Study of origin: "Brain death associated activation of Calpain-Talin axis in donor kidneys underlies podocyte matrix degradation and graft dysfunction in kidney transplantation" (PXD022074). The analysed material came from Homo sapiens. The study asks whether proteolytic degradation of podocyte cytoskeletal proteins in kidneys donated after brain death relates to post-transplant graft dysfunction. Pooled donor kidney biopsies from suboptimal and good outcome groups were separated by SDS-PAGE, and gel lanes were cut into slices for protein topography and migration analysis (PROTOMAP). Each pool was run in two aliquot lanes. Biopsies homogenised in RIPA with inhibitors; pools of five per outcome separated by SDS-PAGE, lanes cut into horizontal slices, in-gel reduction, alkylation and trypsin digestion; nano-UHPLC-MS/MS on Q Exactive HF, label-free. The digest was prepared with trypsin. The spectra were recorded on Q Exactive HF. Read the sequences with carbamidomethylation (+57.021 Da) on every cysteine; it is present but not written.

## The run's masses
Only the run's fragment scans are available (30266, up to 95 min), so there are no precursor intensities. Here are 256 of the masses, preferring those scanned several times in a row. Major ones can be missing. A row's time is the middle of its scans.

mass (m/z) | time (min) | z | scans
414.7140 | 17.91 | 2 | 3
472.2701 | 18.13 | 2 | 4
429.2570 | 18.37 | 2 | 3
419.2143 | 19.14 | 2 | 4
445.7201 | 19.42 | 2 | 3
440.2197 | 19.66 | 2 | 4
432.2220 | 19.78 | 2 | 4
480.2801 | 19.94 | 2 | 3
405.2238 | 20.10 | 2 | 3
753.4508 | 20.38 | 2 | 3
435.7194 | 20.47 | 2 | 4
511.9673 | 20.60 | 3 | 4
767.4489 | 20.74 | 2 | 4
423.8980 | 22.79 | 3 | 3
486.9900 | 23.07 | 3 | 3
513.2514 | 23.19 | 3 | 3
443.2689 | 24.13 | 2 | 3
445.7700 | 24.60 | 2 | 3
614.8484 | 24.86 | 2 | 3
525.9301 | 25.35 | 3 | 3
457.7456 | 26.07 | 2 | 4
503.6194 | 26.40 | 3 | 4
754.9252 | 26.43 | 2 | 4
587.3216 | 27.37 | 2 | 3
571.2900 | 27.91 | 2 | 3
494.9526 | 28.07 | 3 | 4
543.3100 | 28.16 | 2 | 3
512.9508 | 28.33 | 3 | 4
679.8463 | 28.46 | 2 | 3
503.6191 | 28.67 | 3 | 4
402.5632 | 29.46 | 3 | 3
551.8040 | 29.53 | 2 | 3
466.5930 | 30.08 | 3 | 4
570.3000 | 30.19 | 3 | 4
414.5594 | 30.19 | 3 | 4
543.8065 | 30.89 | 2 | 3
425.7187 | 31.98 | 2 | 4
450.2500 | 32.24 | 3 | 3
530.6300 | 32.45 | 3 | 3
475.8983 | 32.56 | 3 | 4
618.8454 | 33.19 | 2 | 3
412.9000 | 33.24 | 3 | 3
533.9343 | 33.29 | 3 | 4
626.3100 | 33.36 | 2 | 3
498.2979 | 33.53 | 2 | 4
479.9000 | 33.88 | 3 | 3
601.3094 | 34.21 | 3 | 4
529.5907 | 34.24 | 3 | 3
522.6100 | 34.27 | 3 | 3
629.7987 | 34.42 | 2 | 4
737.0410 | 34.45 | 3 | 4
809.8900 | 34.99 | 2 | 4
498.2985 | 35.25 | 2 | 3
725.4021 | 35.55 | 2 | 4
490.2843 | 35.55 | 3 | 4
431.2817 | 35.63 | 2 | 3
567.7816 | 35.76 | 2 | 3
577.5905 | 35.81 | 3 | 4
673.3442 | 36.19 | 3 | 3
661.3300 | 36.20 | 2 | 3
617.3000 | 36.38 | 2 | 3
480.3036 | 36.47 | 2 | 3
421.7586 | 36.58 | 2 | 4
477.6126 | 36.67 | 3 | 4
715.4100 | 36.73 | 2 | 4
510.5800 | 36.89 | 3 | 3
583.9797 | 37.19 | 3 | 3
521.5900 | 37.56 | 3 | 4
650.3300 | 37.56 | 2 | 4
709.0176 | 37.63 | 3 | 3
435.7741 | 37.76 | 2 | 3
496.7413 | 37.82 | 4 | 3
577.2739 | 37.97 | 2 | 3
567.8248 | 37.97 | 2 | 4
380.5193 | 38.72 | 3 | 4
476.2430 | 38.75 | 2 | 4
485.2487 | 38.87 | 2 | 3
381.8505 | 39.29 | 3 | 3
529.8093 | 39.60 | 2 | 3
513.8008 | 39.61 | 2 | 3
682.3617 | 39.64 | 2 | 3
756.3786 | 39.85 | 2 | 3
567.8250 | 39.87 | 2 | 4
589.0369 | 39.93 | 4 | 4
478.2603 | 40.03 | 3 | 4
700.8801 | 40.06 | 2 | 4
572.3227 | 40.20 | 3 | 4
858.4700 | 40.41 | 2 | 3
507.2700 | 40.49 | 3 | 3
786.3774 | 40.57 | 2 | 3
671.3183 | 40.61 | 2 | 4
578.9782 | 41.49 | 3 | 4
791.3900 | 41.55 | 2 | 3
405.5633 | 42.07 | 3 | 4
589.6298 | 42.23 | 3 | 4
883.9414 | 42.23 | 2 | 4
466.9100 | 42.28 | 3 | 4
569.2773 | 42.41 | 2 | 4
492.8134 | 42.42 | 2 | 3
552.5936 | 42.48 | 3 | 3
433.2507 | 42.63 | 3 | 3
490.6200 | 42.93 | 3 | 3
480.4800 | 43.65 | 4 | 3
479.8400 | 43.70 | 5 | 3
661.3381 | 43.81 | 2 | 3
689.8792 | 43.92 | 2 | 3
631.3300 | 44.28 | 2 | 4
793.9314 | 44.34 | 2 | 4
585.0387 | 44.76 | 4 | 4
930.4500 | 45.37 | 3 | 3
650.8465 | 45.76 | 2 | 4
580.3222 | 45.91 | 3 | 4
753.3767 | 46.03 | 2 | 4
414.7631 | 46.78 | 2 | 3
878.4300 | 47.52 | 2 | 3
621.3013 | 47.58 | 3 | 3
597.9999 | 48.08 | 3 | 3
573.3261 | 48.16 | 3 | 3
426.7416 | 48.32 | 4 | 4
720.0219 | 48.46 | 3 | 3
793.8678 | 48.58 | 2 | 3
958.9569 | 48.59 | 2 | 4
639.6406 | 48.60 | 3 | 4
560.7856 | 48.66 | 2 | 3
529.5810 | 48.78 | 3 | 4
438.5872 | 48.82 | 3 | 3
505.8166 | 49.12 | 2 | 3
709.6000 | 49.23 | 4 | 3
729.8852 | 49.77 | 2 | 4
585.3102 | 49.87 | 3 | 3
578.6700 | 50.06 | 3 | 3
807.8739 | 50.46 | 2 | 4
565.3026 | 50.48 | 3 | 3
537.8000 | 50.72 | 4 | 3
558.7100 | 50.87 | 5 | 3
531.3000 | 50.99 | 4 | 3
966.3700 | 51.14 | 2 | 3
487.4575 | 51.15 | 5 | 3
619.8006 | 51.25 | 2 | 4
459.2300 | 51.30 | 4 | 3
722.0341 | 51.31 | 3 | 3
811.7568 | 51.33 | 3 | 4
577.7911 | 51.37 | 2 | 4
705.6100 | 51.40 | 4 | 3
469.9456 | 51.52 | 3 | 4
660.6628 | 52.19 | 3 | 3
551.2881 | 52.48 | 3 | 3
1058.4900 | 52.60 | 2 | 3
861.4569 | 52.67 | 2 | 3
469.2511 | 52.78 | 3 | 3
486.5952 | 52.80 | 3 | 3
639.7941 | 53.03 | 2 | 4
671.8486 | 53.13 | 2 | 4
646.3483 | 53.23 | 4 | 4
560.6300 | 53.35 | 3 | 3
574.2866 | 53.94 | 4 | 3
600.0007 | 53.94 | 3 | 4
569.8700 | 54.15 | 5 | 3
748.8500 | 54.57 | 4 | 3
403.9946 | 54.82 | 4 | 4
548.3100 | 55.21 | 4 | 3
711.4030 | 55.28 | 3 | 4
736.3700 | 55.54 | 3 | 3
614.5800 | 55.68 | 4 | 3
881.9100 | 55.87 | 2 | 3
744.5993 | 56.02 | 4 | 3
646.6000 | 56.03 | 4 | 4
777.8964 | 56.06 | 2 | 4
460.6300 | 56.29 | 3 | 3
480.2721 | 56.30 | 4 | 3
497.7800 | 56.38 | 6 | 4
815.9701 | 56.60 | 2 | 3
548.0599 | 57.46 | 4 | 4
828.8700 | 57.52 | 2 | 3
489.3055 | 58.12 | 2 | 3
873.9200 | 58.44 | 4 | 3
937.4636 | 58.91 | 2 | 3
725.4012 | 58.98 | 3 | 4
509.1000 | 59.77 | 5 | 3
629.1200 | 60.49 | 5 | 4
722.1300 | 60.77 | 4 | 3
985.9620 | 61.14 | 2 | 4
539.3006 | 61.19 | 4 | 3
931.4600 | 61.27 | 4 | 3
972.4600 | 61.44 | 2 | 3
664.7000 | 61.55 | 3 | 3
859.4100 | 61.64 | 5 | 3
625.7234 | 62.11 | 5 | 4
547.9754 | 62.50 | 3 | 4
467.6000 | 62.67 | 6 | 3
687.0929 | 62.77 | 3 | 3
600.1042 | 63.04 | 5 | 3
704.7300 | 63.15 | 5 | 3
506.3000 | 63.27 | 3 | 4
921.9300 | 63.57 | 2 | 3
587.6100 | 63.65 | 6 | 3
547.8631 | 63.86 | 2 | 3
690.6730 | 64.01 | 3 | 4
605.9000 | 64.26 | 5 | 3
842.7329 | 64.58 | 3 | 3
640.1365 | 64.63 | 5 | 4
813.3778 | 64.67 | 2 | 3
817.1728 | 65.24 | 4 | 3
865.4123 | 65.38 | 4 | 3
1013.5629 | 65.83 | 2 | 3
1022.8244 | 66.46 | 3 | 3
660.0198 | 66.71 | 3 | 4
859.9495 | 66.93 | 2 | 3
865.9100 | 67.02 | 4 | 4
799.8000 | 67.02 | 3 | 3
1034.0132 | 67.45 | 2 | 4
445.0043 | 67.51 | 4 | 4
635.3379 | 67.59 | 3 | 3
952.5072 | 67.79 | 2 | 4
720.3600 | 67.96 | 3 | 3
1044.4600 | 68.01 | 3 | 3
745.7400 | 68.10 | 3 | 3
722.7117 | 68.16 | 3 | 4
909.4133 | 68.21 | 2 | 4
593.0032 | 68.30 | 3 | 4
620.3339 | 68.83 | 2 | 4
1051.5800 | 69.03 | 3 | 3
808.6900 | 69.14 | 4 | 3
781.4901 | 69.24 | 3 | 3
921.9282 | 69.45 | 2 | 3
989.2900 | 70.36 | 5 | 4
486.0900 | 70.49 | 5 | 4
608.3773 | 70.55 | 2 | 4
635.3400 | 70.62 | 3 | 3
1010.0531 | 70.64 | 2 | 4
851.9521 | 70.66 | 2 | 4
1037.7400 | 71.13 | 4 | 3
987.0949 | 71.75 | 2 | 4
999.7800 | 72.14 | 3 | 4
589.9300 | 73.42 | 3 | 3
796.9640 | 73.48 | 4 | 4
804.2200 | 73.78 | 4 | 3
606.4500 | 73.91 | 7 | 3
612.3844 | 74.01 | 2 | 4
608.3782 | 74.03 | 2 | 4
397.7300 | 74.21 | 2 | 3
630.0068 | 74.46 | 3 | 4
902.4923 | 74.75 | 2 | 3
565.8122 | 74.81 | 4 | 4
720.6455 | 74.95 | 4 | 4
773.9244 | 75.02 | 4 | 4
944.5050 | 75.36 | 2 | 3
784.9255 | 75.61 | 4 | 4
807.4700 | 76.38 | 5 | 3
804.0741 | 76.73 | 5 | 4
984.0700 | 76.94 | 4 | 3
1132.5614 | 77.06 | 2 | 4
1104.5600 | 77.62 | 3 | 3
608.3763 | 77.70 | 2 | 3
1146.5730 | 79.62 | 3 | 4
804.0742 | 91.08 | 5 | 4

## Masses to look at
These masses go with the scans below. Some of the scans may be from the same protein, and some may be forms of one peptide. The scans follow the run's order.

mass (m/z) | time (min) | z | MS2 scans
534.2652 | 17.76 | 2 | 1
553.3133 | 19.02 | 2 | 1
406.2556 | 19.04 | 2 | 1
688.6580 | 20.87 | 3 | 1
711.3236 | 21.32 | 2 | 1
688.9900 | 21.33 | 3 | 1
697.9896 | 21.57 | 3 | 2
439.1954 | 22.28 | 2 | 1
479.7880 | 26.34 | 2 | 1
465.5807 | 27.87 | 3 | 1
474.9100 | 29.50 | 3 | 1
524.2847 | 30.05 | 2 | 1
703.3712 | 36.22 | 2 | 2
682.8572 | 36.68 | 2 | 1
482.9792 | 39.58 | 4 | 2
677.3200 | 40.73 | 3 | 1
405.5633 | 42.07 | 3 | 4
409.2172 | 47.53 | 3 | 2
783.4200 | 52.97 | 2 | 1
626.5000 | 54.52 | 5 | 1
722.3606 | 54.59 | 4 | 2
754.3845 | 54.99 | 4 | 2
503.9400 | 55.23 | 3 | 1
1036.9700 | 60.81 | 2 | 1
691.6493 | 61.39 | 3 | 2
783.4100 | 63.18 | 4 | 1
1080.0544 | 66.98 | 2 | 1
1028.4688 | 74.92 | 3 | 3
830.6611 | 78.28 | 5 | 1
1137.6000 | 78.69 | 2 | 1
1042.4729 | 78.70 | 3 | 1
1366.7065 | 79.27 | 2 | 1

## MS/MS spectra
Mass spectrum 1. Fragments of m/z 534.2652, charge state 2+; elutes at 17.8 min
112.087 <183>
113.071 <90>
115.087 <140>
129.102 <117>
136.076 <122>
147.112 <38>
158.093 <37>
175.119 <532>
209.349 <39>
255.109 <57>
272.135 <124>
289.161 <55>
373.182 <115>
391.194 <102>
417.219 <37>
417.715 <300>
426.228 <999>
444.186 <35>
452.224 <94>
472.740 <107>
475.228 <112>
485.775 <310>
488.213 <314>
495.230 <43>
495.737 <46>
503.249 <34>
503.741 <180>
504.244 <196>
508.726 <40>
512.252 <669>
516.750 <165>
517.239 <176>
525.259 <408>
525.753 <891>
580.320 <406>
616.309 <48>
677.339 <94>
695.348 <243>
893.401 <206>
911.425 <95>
Candidates:
1. TDRDKYNR, very high
Matched peaks: 112.09 = imm R-NH3, 136.08 = imm Y, 158.09 = y(1)-NH3, 175.12 = y(1), 272.14 = y(2)-NH3, 289.16 = y(2), 373.18 = b(3), 417.22 = y(6)-H2O^2+, 417.72 = y(6)-NH3^2+, 426.23 = y(6)^2+, 452.22 = y(3), 475.23 = y(7)-NH3^2+, 488.21 = b(4), 525.26 = parent-H2O^2+, 525.75 = parent-NH3^2+, 580.32 = y(4), 616.31 = b(5), 677.34 = y(5)-H2O, 695.35 = y(5), 893.40 = b(7)

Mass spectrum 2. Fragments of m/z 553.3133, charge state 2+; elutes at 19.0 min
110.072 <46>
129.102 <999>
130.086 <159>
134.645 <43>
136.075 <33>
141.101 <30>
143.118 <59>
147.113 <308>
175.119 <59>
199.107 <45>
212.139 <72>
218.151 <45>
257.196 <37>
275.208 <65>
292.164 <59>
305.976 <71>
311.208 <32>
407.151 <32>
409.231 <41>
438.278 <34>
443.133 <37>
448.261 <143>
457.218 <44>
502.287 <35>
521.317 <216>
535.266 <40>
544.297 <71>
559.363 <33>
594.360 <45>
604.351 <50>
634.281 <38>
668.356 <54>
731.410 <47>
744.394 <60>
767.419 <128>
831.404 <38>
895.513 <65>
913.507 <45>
Candidates:
1. KM[+15.9949]VHGVYKK, very high
Matched peaks: 110.07 = imm H, 129.10 = y(1)-H2O, 130.09 = y(1)-NH3, 136.08 = imm Y, 147.11 = y(1), 212.14 = b(2)-CH4SO, 257.20 = y(2)-H2O, 275.21 = y(2), 311.21 = b(3)-CH4SO, 438.28 = y(3), 457.22 = internal HGVY, 521.32 = parent-CH4SO^2+, 544.30 = parent-H2O^2+, 594.36 = y(5), 604.35 = b(6)-CH4SO, 668.36 = b(6), 731.41 = y(6), 767.42 = b(7)-CH4SO, 831.40 = b(7), 895.51 = b(8)-CH4SO

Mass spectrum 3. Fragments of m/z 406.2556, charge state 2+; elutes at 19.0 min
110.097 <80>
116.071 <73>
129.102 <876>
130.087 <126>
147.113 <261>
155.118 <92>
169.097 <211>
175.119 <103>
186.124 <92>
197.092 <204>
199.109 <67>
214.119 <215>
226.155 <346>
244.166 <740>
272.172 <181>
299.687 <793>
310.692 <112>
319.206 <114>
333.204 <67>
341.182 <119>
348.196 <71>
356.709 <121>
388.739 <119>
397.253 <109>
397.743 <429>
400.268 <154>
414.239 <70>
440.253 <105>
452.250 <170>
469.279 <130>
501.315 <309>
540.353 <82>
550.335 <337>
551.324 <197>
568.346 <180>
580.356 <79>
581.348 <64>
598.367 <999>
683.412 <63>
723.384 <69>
Candidates:
1. [+26.0157]-KGEKVPK, low
Matched peaks: 129.10 = y(1)-H2O, 130.09 = y(1)-NH3, 147.11 = y(1), 155.12 = b(1), 226.16 = y(2)-H2O, 244.17 = y(2), 333.20 = b(6)^2+, 341.18 = b(3), 397.25 = parent-H2O^2+, 397.74 = parent-NH3^2+, 452.25 = b(4)-NH3, 469.28 = b(4), 540.35 = a(5), 550.34 = b(5)-H2O, 551.32 = b(5)-NH3, 568.35 = b(5)

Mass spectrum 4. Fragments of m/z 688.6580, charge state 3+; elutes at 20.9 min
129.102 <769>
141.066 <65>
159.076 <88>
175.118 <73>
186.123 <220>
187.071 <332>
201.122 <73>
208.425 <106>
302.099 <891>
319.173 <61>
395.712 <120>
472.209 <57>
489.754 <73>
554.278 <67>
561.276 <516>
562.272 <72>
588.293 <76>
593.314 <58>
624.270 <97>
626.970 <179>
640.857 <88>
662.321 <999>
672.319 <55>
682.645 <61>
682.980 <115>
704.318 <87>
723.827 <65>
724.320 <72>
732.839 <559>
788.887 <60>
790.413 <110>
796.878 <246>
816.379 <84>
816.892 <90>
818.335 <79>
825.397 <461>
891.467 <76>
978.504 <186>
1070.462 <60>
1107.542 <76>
Candidates:
1. ADDLGKGGNEESTKTGNAGSR, very high
Matched peaks: 159.08 = a(2), 175.12 = y(1), 186.12 = internal GK, 187.07 = b(2), 302.10 = b(3), 319.17 = y(3), 395.71 = y(8)^2+, 472.21 = b(5), 489.75 = y(10)^2+, 554.28 = y(11)^2+, 561.28 = y(6), 588.29 = y(18)^3+, 662.32 = y(7), 682.65 = parent-H2O^3+, 682.98 = parent-NH3^3+, 704.32 = y(14)^2+, 723.83 = y(15)-H2O^2+, 724.32 = y(15)-NH3^2+, 732.84 = y(15)^2+, 790.41 = y(8), 796.88 = y(16)^2+, 816.38 = y(17)-H2O^2+, 816.89 = y(17)-NH3^2+, 825.40 = y(17)^2+, 891.47 = y(9), 978.50 = y(10), 1107.54 = y(11)

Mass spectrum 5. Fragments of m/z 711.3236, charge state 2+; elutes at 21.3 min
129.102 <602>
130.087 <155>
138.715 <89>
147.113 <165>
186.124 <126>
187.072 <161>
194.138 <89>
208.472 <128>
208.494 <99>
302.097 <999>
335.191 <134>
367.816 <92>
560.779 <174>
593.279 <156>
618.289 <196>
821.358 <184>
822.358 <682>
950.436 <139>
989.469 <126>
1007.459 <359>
Candidates:
1. ADDLGKGGN[+0.9840]EESTK, very high
Matched peaks: 129.10 = y(1)-H2O, 130.09 = y(1)-NH3, 147.11 = y(1), 186.12 = internal GK, 187.07 = b(2), 302.10 = b(3), 335.19 = y(3), 560.78 = y(11)^2+, 593.28 = y(5), 618.29 = y(12)^2+, 822.36 = y(8), 950.44 = y(9), 989.47 = y(10)-H2O, 1007.46 = y(10)

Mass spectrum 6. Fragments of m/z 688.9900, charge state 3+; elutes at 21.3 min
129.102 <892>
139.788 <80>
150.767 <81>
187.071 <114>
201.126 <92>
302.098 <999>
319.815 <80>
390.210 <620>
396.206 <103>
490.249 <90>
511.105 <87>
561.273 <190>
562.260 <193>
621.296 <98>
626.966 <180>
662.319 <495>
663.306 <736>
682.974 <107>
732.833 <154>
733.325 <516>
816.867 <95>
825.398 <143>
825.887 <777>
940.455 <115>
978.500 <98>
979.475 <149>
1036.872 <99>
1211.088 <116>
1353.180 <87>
Relative to scan 4, the neutral mass is about 1.00 Da heavier. Shared peaks include scan 4's b(2) and b(3). Shifted by that mass, divided by the ion's charge: scan 4's y(6) to 562.26, y(7) to 663.31, y(8)^2+ to 396.21, y(10)^2+ to 490.25, y(15)^2+ to 733.33.
Candidates:
1. ADDLGKGGNEESTKTGN[+0.9840]AGSR, high
Matched peaks: 187.07 = b(2), 302.10 = b(3), 390.21 = y(4), 396.21 = y(8)^2+, 490.25 = y(10)^2+, 562.26 = y(6), 626.97 = y(19)^3+, 663.31 = y(7), 682.97 = parent-H2O^3+, 733.33 = y(15)^2+, 825.89 = y(17)^2+, 979.48 = y(10)

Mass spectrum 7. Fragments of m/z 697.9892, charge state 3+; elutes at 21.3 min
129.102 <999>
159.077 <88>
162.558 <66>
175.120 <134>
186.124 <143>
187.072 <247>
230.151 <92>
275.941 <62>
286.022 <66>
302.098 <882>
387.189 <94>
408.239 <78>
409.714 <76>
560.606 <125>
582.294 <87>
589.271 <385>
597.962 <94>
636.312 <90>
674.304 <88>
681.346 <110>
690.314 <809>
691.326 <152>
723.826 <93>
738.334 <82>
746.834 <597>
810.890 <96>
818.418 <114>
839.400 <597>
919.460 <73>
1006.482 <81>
Against scan 4, this peptide measures about 27.99 Da heavier. Recurring here: that scan's b(2), b(3) and y(1). Moved by the same mass, divided by the ion's charge: scan 4's y(6) to 589.27, y(7) to 690.31, y(8) to 818.42, y(8)^2+ to 409.71, y(9) to 919.46.
Candidates:
1. ADDLGKGGNEESTKTGNAGS[+27.9949]R, moderate
Matched peaks: 159.08 = a(2), 175.12 = y(1), 186.12 = internal GK, 187.07 = b(2), 230.15 = internal TK, 302.10 = b(3), 409.71 = y(8)^2+, 582.29 = b(6)-H2O, 589.27 = y(6), 690.31 = y(7), 738.33 = y(15)-NH3^2+, 746.83 = y(15)^2+, 810.89 = y(16)^2+, 818.42 = y(8), 839.40 = y(17)^2+, 919.46 = y(9), 1006.48 = y(10)

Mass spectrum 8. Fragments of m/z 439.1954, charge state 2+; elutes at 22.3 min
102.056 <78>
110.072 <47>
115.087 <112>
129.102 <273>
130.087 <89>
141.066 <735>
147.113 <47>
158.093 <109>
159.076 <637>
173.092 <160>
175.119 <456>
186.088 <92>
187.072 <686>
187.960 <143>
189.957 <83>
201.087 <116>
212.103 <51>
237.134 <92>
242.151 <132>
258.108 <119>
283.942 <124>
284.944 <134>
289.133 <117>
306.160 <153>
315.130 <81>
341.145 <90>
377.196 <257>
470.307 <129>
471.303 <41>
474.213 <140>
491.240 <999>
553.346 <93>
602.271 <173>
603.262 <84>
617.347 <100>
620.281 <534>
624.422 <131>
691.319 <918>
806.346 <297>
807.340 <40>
Candidates:
1. ADAENAMR, very high
Matched peaks: 102.06 = imm E, 158.09 = y(1)-NH3, 159.08 = a(2), 173.09 = internal AE-CO, 175.12 = y(1), 186.09 = internal NA, 187.07 = b(2), 201.09 = internal AE, 258.11 = b(3), 289.13 = y(2)-NH3, 306.16 = y(2), 315.13 = internal AEN, 377.20 = y(3), 474.21 = y(4)-NH3, 491.24 = y(4), 602.27 = y(5)-H2O, 603.26 = y(5)-NH3, 620.28 = y(5), 691.32 = y(6), 806.35 = y(7)

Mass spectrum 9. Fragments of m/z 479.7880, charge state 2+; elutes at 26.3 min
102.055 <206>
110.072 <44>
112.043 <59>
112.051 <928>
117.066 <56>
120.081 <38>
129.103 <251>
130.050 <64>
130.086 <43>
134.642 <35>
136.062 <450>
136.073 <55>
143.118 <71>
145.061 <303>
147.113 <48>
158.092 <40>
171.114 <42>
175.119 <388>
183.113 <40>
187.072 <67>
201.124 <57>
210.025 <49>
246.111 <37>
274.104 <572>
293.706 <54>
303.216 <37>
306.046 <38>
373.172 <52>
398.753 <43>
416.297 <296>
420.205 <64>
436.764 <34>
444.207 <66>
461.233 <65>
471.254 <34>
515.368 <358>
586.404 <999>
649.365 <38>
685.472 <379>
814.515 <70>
Candidates:
1. SGEVAVLKR, very high
Matched peaks: 102.06 = imm E, 117.07 = a(2), 143.12 = internal VA-CO, 145.06 = b(2), 158.09 = y(1)-NH3, 171.11 = internal VA, 175.12 = y(1), 187.07 = internal GE, 246.11 = a(3), 274.10 = b(3), 293.71 = y(5)^2+, 303.22 = y(2), 373.17 = b(4), 398.75 = y(7)-H2O^2+, 416.30 = y(3), 444.21 = b(5), 515.37 = y(4), 586.40 = y(5), 685.47 = y(6), 814.52 = y(7)

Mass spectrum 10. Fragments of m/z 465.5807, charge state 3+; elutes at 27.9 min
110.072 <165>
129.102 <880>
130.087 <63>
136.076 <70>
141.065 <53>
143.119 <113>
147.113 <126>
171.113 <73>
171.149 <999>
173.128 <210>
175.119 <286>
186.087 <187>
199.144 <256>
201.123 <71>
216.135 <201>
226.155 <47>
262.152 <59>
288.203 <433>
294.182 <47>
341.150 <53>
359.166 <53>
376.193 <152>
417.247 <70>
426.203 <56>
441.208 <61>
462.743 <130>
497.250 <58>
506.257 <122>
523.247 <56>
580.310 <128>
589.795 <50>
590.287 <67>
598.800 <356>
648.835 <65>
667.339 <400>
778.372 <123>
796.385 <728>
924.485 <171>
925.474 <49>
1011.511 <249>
Candidates:
1. VVANSKESYELR, very high
Matched peaks: 136.08 = imm Y, 143.12 = internal VA-CO, 171.11 = internal VA, 171.15 = a(2), 175.12 = y(1), 186.09 = internal AN, 199.14 = b(2), 216.14 = internal SK, 288.20 = y(2), 417.25 = y(3), 462.74 = y(7)^2+, 497.25 = y(8)-H2O^2+, 506.26 = y(8)^2+, 580.31 = y(4), 589.80 = y(10)-H2O^2+, 590.29 = y(10)-NH3^2+, 598.80 = y(10)^2+, 667.34 = y(5), 778.37 = y(6)-H2O, 796.39 = y(6), 924.49 = y(7), 1011.51 = y(8)

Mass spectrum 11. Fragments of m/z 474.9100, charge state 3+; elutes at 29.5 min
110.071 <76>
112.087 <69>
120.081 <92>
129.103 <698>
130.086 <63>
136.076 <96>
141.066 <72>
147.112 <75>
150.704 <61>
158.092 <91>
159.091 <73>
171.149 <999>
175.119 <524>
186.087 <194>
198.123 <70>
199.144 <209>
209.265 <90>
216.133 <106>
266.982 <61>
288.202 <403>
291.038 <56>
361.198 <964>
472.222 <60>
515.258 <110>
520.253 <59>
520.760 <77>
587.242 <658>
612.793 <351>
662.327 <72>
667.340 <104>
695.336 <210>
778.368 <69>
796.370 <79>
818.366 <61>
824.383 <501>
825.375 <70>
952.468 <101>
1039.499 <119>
Compared with scan 10, the neutral mass is about 27.99 Da heavier. Recurring here: that scan's b(2), y(1) and y(2). Shifted by that mass, divided by the ion's charge: scan 10's y(5) to 695.34, y(6) to 824.38, y(7) to 952.47, y(8) to 1039.50, y(8)^2+ to 520.25.
Candidates:
1. VVANSKES[+27.9949]YELR, high
Matched peaks: 112.09 = imm R-NH3, 136.08 = imm Y, 158.09 = y(1)-NH3, 171.15 = a(2), 175.12 = y(1), 186.09 = internal AN, 198.12 = internal SK-H2O, 199.14 = b(2), 216.13 = internal SK, 288.20 = y(2), 520.25 = y(8)^2+, 612.79 = y(10)^2+, 662.33 = y(11)^2+, 695.34 = y(5), 824.38 = y(6), 952.47 = y(7), 1039.50 = y(8)

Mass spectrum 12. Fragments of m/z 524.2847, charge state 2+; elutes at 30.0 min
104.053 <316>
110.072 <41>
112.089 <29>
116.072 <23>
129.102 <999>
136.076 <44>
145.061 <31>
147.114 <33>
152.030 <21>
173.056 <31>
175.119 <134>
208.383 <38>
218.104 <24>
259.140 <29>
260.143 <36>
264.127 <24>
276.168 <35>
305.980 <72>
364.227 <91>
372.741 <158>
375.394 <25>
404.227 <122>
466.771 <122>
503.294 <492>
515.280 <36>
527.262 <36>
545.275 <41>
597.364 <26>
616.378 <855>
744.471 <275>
Candidates:
1. DGMKLVQTR, very high
Matched peaks: 104.05 = imm M, 145.06 = a(2), 173.06 = b(2), 175.12 = y(1), 259.14 = y(2)-NH3, 260.14 = internal MK, 276.17 = y(2), 364.23 = y(6)-NH3^2+, 372.74 = y(6)^2+, 404.23 = y(3), 466.77 = y(8)^2+, 503.29 = y(4), 515.28 = parent-H2O^2+, 527.26 = b(5)-H2O, 545.28 = b(5), 616.38 = y(5), 744.47 = y(6)

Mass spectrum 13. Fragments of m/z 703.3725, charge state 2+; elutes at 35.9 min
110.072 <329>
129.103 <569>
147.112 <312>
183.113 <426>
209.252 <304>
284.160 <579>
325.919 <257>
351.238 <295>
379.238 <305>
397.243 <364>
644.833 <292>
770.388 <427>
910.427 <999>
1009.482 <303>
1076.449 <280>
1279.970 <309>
Candidates:
1. [+26.0157]-VGTLVGEDKYGNK, low
Matched peaks: 129.10 = y(1)-H2O, 147.11 = y(1), 183.11 = b(2), 284.16 = b(3), 379.24 = b(4)-H2O, 397.24 = b(4), 910.43 = y(8), 1009.48 = y(9)

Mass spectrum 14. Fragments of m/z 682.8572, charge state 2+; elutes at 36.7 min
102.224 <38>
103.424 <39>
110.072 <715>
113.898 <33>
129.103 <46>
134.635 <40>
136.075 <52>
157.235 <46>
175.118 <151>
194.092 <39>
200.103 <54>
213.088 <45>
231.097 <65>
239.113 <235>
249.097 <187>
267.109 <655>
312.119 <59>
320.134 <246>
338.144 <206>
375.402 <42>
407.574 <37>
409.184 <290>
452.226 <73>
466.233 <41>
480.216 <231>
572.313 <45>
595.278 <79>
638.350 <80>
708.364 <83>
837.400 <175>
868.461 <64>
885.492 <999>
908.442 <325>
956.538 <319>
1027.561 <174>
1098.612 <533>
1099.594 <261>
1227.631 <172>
Candidates:
1. HEAAAPAGAPLGFR, high
Matched peaks: 110.07 = imm H, 175.12 = y(1), 200.10 = internal AGA, 239.11 = a(2), 249.10 = b(2)-H2O, 267.11 = b(2), 320.13 = b(3)-H2O, 338.14 = b(3), 409.18 = b(4), 452.23 = a(5), 480.22 = b(5), 572.31 = y(5)-NH3, 868.46 = y(9)-NH3, 885.49 = y(9), 956.54 = y(10), 1027.56 = y(11), 1098.61 = y(12), 1227.63 = y(13)

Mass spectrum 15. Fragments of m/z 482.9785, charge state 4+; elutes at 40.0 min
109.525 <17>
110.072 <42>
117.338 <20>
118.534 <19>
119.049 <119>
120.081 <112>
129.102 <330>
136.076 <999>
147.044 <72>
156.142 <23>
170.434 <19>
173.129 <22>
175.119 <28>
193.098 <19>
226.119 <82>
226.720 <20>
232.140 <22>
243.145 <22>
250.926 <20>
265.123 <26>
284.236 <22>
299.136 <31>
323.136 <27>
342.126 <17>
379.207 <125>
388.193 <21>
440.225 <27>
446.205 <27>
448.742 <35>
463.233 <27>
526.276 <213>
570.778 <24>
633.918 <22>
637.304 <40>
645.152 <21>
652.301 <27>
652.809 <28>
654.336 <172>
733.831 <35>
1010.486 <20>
Candidates:
1. YGNKYYEDNKQFFGR, very high
Matched peaks: 120.08 = imm F, 136.08 = imm Y, 175.12 = y(1), 193.10 = a(2), 232.14 = y(2), 243.15 = internal NK, 379.21 = y(3), 440.23 = y(7)-NH3^2+, 446.21 = b(4)-NH3, 448.74 = y(7)^2+, 463.23 = b(4), 526.28 = y(4), 570.78 = y(9)^2+, 637.30 = y(5)-NH3, 652.30 = y(10)^2+, 654.34 = y(5), 733.83 = y(11)^2+

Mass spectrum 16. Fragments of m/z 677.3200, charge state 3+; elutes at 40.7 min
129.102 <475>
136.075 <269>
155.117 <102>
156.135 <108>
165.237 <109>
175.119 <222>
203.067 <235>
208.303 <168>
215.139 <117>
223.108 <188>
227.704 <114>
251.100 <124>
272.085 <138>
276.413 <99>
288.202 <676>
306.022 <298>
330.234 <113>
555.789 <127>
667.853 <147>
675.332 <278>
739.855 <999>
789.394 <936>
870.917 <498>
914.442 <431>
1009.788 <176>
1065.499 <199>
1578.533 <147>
Candidates:
1. SDSYVELSQYRDQHFR, high
Matched peaks: 136.08 = imm Y, 175.12 = y(1), 203.07 = b(2), 272.09 = b(3)-H2O, 675.33 = y(10)^2+, 739.86 = y(11)^2+, 789.39 = y(12)^2+, 870.92 = y(13)^2+, 914.44 = y(14)^2+

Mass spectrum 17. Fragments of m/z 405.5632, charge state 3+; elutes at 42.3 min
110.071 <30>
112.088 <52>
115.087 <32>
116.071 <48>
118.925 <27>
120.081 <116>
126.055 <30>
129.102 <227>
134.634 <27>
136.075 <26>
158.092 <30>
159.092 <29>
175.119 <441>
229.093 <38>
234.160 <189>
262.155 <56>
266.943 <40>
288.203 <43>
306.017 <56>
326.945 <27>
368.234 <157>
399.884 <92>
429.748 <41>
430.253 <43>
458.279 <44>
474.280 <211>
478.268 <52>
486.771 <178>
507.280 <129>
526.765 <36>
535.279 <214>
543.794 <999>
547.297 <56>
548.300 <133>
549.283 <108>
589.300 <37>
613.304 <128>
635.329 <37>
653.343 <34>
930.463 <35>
Candidates:
1. KNNLRDWLR, very high
Matched peaks: 112.09 = imm R-NH3, 158.09 = y(1)-NH3, 159.09 = imm W, 175.12 = y(1), 229.09 = internal NN, 288.20 = y(2), 399.88 = parent-NH3^3+, 429.75 = y(6)^2+, 430.25 = y(6)^2+ isotope, 474.28 = y(3), 478.27 = y(7)-NH3^2+, 486.77 = y(7)^2+, 535.28 = y(8)-NH3^2+, 543.79 = y(8)^2+, 589.30 = y(4)

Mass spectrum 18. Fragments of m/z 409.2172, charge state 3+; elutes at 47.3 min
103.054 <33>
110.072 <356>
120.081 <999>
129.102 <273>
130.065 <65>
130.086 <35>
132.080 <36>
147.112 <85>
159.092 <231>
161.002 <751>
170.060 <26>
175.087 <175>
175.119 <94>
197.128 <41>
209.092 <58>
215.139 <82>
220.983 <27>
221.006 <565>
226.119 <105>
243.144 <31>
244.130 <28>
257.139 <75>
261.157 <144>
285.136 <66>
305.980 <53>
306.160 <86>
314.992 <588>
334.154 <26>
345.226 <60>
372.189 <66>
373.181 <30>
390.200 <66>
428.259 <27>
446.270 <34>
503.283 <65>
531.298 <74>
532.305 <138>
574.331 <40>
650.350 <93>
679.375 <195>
Candidates:
1. FWNKFLENK, very high
Matched peaks: 120.08 = imm F, 129.10 = y(1)-H2O, 130.09 = y(1)-NH3, 147.11 = y(1), 159.09 = imm W, 243.14 = y(4)-H2O^2+, 244.13 = y(2)-NH3, 261.16 = y(2), 306.16 = a(2), 334.15 = b(2), 372.19 = y(3)-H2O, 390.20 = y(3), 503.28 = y(4), 650.35 = y(5)

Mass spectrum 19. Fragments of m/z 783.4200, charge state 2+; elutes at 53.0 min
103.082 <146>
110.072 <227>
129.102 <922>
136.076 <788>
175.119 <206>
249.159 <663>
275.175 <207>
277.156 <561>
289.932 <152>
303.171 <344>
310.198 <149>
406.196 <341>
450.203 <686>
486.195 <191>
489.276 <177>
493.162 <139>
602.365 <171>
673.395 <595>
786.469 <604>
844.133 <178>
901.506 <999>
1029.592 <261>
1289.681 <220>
Candidates:
1. YLEMKDIAINISR, very high
Matched peaks: 136.08 = imm Y, 175.12 = y(1), 249.16 = a(2), 277.16 = b(2), 406.20 = b(3), 489.28 = y(4), 602.37 = y(5), 673.40 = y(6), 786.47 = y(7), 901.51 = y(8), 1029.59 = y(9), 1289.68 = y(11)

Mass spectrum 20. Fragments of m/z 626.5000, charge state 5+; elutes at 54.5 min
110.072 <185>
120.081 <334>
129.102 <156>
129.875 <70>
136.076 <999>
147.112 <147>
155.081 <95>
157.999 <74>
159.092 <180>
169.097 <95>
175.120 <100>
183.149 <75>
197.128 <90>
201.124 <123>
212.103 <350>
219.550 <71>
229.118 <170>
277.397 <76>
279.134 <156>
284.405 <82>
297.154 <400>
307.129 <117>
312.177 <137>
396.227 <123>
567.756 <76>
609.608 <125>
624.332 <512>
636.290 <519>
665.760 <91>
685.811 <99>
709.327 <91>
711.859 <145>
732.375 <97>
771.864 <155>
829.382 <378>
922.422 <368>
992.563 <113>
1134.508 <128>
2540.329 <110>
Candidates:
1. LDPAQVYASGPNAWDTAVHDASEEYKHR isolated at M+1, high
Matched peaks: 110.07 = imm H, 136.08 = imm Y, 155.08 = internal GP, 159.09 = imm W, 169.10 = internal PA, 175.12 = y(1), 201.12 = a(2), 212.10 = internal PN, 229.12 = b(2), 297.15 = internal PAQ, 312.18 = y(2), 567.76 = y(9)^2+, 624.33 = b(6), 636.29 = y(10)^2+, 709.33 = y(18)^3+, 732.38 = y(5), 771.86 = y(13)^2+, 829.38 = y(14)^2+, 922.42 = y(15)^2+, 1134.51 = y(9)

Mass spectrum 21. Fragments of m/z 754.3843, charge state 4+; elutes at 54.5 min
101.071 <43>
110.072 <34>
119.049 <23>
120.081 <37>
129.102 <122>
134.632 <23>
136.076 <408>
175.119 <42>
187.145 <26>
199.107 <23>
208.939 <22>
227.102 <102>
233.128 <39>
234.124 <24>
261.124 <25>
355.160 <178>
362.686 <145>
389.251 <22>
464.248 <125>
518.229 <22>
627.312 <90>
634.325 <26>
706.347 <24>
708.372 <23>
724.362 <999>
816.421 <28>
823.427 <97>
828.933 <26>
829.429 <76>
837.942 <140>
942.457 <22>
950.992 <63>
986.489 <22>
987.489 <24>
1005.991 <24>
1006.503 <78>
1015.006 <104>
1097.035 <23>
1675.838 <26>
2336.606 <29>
Candidates:
1. KFIWTNHKFNVTGTPEQYVPYSTTR, high
Matched peaks: 101.07 = imm Q, 110.07 = imm H, 120.08 = imm F, 136.08 = imm Y, 175.12 = y(1), 199.11 = internal TP, 227.10 = internal PE, 233.13 = internal PY-CO, 261.12 = internal PY, 355.16 = internal PEQ, 362.69 = y(6)^2+, 389.25 = b(3), 464.25 = y(4), 627.31 = y(5), 634.33 = b(16)^3+, 706.35 = y(6)-H2O, 708.37 = b(11)^2+, 724.36 = y(6), 823.43 = y(7), 828.93 = b(14)-H2O^2+, 829.43 = b(14)-NH3^2+, 837.94 = b(14)^2+, 942.46 = b(16)-NH3^2+, 950.99 = b(16)^2+, 986.49 = y(8), 987.49 = y(8) isotope, 1006.50 = b(17)-NH3^2+, 1015.01 = b(17)^2+

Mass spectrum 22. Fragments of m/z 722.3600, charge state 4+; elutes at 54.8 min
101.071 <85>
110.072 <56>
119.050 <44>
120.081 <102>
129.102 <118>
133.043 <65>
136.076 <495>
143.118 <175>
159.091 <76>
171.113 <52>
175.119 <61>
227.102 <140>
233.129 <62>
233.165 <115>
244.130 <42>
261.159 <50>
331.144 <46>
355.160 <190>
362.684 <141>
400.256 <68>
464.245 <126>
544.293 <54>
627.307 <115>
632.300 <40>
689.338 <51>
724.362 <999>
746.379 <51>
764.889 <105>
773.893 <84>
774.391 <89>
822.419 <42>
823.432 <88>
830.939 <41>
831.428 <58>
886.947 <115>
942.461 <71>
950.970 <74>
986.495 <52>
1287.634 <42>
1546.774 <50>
Relative to scan 21, the neutral mass is about 128.10 Da lighter. The peaks in common include scan 21's y(1), y(4), y(5), y(6), y(6)^2+, y(7) and y(8). Shifted by that mass, divided by the ion's charge: that scan's b(3) to 261.16 (b(2) here), b(14)^2+ to 773.89 (b(13)^2+ here), b(16)^2+ to 886.95 (b(15)^2+ here), b(17)^2+ to 950.97 (b(16)^2+ here).
Candidates:
1. FIWTNHKFNVTGTPEQYVPYSTTR, high
Matched peaks: 101.07 = imm Q, 110.07 = imm H, 120.08 = imm F, 136.08 = imm Y, 159.09 = imm W, 175.12 = y(1), 227.10 = internal PE, 233.17 = a(2), 261.16 = b(2), 355.16 = internal PEQ, 362.68 = y(6)^2+, 464.25 = y(4), 627.31 = y(5), 724.36 = y(6), 764.89 = b(13)-H2O^2+, 773.89 = b(13)^2+, 774.39 = b(13)^2+ isotope, 822.42 = b(14)^2+, 823.43 = y(7), 886.95 = b(15)^2+, 942.46 = b(16)-NH3^2+, 950.97 = b(16)^2+, 986.50 = y(8), 1546.77 = b(13)

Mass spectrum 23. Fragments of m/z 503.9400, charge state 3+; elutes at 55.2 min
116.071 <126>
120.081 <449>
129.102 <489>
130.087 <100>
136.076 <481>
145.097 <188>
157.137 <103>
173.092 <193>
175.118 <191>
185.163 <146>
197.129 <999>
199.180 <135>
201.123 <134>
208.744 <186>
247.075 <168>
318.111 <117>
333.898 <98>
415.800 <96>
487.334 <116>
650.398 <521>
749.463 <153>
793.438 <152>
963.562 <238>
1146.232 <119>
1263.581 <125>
Candidates: unidentified

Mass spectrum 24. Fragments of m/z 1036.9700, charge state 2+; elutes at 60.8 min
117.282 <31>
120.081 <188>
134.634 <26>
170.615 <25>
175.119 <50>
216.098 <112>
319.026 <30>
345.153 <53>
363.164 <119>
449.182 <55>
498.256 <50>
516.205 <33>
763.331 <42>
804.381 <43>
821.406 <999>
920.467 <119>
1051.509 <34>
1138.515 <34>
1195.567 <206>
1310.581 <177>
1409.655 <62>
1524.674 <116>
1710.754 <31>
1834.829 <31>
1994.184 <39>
Candidates:
1. NTFWDVDGSMVPPEWHR, very high
Matched peaks: 120.08 = imm F, 175.12 = y(1), 216.10 = b(2), 345.15 = b(3)-H2O, 363.16 = b(3), 449.18 = internal FWD, 498.26 = y(3), 516.21 = internal WDVD, 763.33 = b(6), 804.38 = y(6)-NH3, 821.41 = y(6), 920.47 = y(7), 1051.51 = y(8), 1195.57 = y(10), 1310.58 = y(11), 1409.66 = y(12), 1524.67 = y(13), 1710.75 = y(14)

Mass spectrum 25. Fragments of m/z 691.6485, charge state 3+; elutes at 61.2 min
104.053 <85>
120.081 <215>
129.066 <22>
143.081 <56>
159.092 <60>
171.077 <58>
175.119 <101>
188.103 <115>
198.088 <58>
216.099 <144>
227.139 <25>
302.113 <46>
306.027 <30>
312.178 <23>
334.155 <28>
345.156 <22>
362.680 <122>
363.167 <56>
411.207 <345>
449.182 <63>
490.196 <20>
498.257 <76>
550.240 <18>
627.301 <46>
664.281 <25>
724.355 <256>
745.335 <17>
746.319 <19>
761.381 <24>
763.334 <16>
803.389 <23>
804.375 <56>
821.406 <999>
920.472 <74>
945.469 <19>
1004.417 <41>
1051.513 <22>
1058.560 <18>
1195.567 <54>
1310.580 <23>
Same neutral mass as scan 24, at another charge and at about the same time. Shared peaks include scan 24's b(3), b(6), y(1), y(3), y(6), y(7), y(8) and y(10).
Candidates:
1. NTFWDVDGSMVPPEWHR, very high
Matched peaks: 104.05 = imm M, 120.08 = imm F, 159.09 = imm W, 175.12 = y(1), 188.10 = a(2), 198.09 = b(2)-H2O, 216.10 = b(2), 302.11 = internal WD, 312.18 = y(2), 334.16 = internal FW, 345.16 = b(3)-H2O, 362.68 = y(5)^2+, 363.17 = b(3), 411.21 = y(6)^2+, 449.18 = internal FWD, 498.26 = y(3), 550.24 = internal PEWH, 627.30 = y(4), 724.36 = y(5), 745.34 = b(6)-H2O, 746.32 = b(6)-NH3, 763.33 = b(6), 803.39 = y(6)-H2O, 804.38 = y(6)-NH3, 821.41 = y(6), 920.47 = y(7), 1004.42 = b(9)-H2O, 1051.51 = y(8), 1195.57 = y(10)

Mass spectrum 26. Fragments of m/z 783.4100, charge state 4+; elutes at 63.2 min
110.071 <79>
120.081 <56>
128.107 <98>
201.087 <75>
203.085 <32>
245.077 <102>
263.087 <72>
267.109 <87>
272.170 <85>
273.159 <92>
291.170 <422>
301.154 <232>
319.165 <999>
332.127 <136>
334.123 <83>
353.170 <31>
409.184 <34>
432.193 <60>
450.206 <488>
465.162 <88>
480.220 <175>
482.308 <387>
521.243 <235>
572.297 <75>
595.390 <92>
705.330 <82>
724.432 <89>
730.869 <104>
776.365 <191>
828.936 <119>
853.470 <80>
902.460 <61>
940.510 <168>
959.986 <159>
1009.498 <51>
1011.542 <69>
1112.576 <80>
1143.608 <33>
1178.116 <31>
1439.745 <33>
Candidates:
1. HEAAAPAGAPLGFRNPVFDVTASEELPLPR isolated at M+1, very high
Matched peaks: 110.07 = imm H, 120.08 = imm F, 201.09 = internal EA, 267.11 = b(2), 272.17 = y(2), 353.17 = b(8)^2+, 409.18 = b(4), 480.22 = b(5), 482.31 = y(4), 595.39 = y(5), 705.33 = b(8), 724.43 = y(6), 730.87 = b(15)^2+, 776.37 = b(9), 828.94 = b(17)^2+, 853.47 = y(7), 902.46 = b(18)^2+, 940.51 = y(8), 959.99 = b(19)^2+, 1009.50 = b(20)^2+, 1011.54 = y(9), 1112.58 = y(10)

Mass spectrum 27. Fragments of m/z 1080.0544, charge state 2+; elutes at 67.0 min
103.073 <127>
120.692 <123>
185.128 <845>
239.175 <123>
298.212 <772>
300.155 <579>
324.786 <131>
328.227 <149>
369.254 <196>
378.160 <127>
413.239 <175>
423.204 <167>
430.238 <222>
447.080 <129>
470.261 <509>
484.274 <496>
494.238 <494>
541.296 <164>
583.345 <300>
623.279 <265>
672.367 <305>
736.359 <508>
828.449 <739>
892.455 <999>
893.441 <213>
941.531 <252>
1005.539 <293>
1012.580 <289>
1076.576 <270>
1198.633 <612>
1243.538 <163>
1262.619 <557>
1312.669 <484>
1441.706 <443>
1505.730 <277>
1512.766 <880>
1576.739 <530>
Candidates:
1. ALLADVAENGEALGVLEATM[+15.9949]R, very high
Matched peaks: 185.13 = b(2), 298.21 = b(3), 300.16 = internal LAD, 369.25 = b(4), 413.24 = internal LLAD, 423.20 = y(3), 430.24 = y(4)-CH4SO, 484.27 = b(5), 494.24 = y(4), 583.35 = b(6), 623.28 = y(5), 672.37 = y(6)-CH4SO, 736.36 = y(6), 892.46 = y(8), 1005.54 = y(9), 1012.58 = y(10)-CH4SO, 1076.58 = y(10), 1198.63 = y(12)-CH4SO, 1262.62 = y(12), 1505.73 = y(14), 1512.77 = y(15)-CH4SO, 1576.74 = y(15)

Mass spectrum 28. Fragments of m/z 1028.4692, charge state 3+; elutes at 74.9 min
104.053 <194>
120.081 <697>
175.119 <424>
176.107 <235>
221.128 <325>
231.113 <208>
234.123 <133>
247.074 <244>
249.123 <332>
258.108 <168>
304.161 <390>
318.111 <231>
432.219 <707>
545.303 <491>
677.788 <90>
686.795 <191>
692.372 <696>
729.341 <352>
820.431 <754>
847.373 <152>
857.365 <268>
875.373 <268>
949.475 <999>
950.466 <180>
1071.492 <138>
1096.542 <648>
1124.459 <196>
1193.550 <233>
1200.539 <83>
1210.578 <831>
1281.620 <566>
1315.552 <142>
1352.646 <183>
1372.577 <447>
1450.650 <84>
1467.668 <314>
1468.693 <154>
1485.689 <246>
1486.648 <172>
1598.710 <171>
Candidates:
1. FTLDCTHPVEDGIMDAANFEQFLQER, very high
Matched peaks: 104.05 = imm M, 120.08 = imm F, 175.12 = y(1), 221.13 = a(2), 231.11 = b(2)-H2O, 247.07 = internal MD, 249.12 = b(2), 258.11 = internal EQ, 304.16 = y(2), 318.11 = internal MDA, 432.22 = y(3), 545.30 = y(4), 677.79 = b(12)-H2O^2+, 686.80 = b(12)^2+, 692.37 = y(5), 820.43 = y(6), 847.37 = a(7), 857.37 = b(7)-H2O, 875.37 = b(7), 949.48 = y(7), 1071.49 = b(9), 1096.54 = y(8), 1193.55 = y(9)-NH3, 1200.54 = b(10), 1210.58 = y(9), 1281.62 = y(10), 1315.55 = b(11), 1352.65 = y(11), 1372.58 = b(12), 1450.65 = y(12)-NH3, 1467.67 = y(12), 1598.71 = y(13)

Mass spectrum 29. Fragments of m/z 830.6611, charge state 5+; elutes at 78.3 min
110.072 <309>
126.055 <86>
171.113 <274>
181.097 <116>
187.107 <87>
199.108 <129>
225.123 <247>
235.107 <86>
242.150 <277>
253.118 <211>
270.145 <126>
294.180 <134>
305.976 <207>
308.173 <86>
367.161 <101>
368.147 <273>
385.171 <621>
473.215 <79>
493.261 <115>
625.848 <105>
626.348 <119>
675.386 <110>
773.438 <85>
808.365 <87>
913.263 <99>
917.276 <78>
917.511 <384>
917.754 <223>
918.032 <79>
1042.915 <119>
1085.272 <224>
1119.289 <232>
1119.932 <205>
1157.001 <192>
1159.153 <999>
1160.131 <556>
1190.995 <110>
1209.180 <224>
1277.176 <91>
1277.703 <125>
Candidates:
1. [+42.0106]-QVDVPTLTGAFGILAAHVPTLQVLRPGLVVVHAEDGTTSK, very low
Matched peaks: 110.07 = imm H, 171.11 = internal GI, 181.10 = internal PT-H2O, 199.11 = internal PT, 242.15 = a(2), 253.12 = b(2)-NH3, 270.15 = b(2), 308.17 = internal AHV, 367.16 = b(3)-H2O, 368.15 = b(3)-NH3, 385.17 = b(3), 473.22 = y(9)^2+, 493.26 = y(5), 808.37 = y(8), 1085.27 = y(32)^3+, 1159.15 = y(22)^2+

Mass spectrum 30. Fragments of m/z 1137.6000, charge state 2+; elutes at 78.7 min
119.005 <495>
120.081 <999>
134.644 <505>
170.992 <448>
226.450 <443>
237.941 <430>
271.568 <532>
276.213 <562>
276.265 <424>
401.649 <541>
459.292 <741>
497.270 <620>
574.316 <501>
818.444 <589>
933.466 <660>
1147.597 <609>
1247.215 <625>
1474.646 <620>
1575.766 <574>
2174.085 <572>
Candidates:
1. SSVQLLAEEAVTLDMLDLGAAK, high
Matched peaks: 459.29 = y(5), 497.27 = b(5)-H2O, 574.32 = y(6), 818.44 = y(8), 933.47 = y(9), 1147.60 = y(11)

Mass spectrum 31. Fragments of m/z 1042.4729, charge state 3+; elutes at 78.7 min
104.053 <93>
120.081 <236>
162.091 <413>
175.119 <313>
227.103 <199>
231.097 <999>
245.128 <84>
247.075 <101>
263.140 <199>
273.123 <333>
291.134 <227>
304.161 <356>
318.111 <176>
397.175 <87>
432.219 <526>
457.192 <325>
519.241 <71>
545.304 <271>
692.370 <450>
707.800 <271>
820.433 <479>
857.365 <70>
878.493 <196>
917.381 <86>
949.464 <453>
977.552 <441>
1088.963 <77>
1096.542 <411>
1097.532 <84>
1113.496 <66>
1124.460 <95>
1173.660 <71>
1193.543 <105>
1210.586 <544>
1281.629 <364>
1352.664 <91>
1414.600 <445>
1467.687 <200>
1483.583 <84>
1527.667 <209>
Relative to scan 28, the neutral mass is about 42.01 Da heavier. Shared peaks include that scan's y(5), y(6), y(7), y(8), y(9), y(10), y(11) and y(12). Shifted by that mass, divided by the ion's charge: that scan's b(2) to 291.13, b(7) to 917.38, b(9) to 1113.50, b(12) to 1414.60, b(12)^2+ to 707.80.
Candidates:
1. [+42.0106]-FTLDCTHPVEDGIMDAANFEQFLQER, moderate
Matched peaks: 104.05 = imm M, 120.08 = imm F, 162.09 = a(1), 175.12 = y(1), 247.08 = internal MD, 263.14 = a(2), 273.12 = b(2)-H2O, 291.13 = b(2), 304.16 = y(2), 318.11 = internal MDA, 432.22 = y(3), 519.24 = b(4), 545.30 = y(4), 692.37 = y(5), 707.80 = b(12)^2+, 820.43 = y(6), 917.38 = b(7), 949.46 = y(7), 1088.96 = b(19)^2+, 1096.54 = y(8), 1113.50 = b(9), 1193.54 = y(9)-NH3, 1210.59 = y(9), 1281.63 = y(10), 1352.66 = y(11), 1414.60 = b(12), 1467.69 = y(12), 1527.67 = b(13)

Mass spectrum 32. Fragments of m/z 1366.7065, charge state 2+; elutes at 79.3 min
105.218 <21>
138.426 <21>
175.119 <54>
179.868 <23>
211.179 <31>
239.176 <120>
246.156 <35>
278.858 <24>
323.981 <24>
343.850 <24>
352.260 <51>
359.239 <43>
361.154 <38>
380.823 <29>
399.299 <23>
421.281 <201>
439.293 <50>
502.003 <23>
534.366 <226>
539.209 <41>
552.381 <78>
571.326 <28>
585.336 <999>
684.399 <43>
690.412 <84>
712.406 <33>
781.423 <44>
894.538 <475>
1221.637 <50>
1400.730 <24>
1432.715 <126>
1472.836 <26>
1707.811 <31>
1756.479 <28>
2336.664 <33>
Candidates:
1. [+26.0157]-VLLSICSLLCDPNPDDPLVPEIAR, high
Matched peaks: 175.12 = y(1), 211.18 = a(2), 239.18 = b(2), 246.16 = y(2), 352.26 = b(3), 359.24 = y(3), 361.15 = internal SIC, 421.28 = b(4)-H2O, 439.29 = b(4), 534.37 = b(5)-H2O, 539.21 = internal PNPDD, 552.38 = b(5), 585.34 = y(5), 684.40 = y(6), 712.41 = b(6), 781.42 = b(7)-H2O, 894.54 = y(8), 1221.64 = y(11), 1707.81 = y(15)

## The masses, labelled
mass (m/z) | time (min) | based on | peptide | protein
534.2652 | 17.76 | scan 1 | TDRDKYNR | UBE2D3
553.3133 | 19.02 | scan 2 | KM[+15.9949]VHGVYKK | NDUFB6
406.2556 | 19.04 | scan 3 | [+26.0157]-KGEKVPK (only a guess) | HMGN2, if the peptide is right
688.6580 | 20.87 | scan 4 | ADDLGKGGNEESTKTGNAGSR | SOD1
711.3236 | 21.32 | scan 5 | ADDLGKGGN[+0.9840]EESTK | SOD1
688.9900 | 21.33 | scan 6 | ADDLGKGGNEESTKTGN[+0.9840]AGSR | SOD1
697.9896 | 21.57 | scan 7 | ADDLGKGGNEESTKTGNAGS[+27.9949]R (uncertain) | SOD1, if the peptide is right
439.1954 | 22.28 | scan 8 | ADAENAMR | NCBP2 (or a close relative)
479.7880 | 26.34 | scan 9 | SGEVAVLKR | OARD1
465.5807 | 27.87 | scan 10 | VVANSKESYELR | RPL22
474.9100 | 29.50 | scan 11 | VVANSKES[+27.9949]YELR | RPL22
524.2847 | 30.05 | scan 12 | DGMKLVQTR | GSTA1 (or a close relative)
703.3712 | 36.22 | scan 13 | [+26.0157]-VGTLVGEDKYGNK (only a guess) | NDUFA12, if the peptide is right
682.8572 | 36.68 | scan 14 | HEAAAPAGAPLGFR | AMN
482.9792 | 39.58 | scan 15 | YGNKYYEDNKQFFGR | NDUFA12
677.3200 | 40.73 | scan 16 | SDSYVELSQYRDQHFR | NCBP2
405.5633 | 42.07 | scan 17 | KNNLRDWLR | RPL22 (or a close relative)
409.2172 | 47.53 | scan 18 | FWNKFLENK | NDUFB6
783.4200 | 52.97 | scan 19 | YLEMKDIAINISR | BLOC1S2
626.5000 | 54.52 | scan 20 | LDPAQVYASGPNAWDTAVHDASEEYKHR isolated at M+1 | TMEM222
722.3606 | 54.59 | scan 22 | FIWTNHKFNVTGTPEQYVPYSTTR | NDUFA12
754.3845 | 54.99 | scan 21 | KFIWTNHKFNVTGTPEQYVPYSTTR | NDUFA12
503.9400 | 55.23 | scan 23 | not assigned | -
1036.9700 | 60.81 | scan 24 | NTFWDVDGSMVPPEWHR | NDUFA12
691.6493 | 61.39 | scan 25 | NTFWDVDGSMVPPEWHR | NDUFA12
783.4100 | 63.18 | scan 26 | HEAAAPAGAPLGFRNPVFDVTASEELPLPR isolated at M+1 | AMN
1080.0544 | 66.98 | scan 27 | ALLADVAENGEALGVLEATM[+15.9949]R | AMN
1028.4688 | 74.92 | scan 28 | FTLDCTHPVEDGIMDAANFEQFLQER | RPL22
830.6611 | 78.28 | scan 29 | [+42.0106]-QVDVPTLTGAFGILAAHVPTLQVLRPGLVVVHAEDGTTSK (only a guess) | ATP5F1D, if the peptide is right
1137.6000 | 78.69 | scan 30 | SSVQLLAEEAVTLDMLDLGAAK | ATP5F1D
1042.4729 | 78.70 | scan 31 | [+42.0106]-FTLDCTHPVEDGIMDAANFEQFLQER (uncertain) | RPL22, if the peptide is right
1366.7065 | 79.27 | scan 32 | [+26.0157]-VLLSICSLLCDPNPDDPLVPEIAR | UBE2D3 (or a close relative)

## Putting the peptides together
- Scans 1 and 32: 2 peptides of Ubiquitin-conjugating enzyme E2 D3 (UBE2D3, P61077). These scans cover residues 102-125 and 129-136 of its 147 residues. 1 of the peptides could also come from a close relative.
- Scans 2 and 18: 2 peptides of NADH dehydrogenase [ubiquinone] 1 beta subcomplex subunit 6 (NDUFB6, O95139). These scans cover residues 46-54 and 59-67 of its 128 residues.
- Scans 4, 5 and 6: 2 peptides of Superoxide dismutase [Cu-Zn] (SOD1, P00441). These scans cover residues 124-144 of its 154 residues. Scan 7 may belong here too.
- Scans 8 and 16: 2 peptides of Nuclear cap-binding protein subunit 2 (NCBP2, P52298). These scans cover residues 11-26 and 92-99 of its 156 residues. 1 of the peptides could also come from a close relative.
- Scans 10, 11, 17 and 28: 3 peptides of Large ribosomal subunit protein eL22 (RPL22, P35268). These scans cover residues 21-46 and 93-113 of its 128 residues. 1 of the peptides could also come from a close relative. Scan 31 may belong here too.
- Scans 14, 26 and 27: 3 peptides of Protein amnionless (AMN, Q9BXJ7). These scans cover residues 327-347 and 394-423 of its 453 residues.
- Scans 15, 21, 22, 24 and 25: 4 peptides of NADH dehydrogenase [ubiquinone] 1 alpha subcomplex subunit 12 (NDUFA12, Q9UI09). These scans cover residues 44-58, 72-88 and 107-131 of its 145 residues. Scan 13 may belong here too.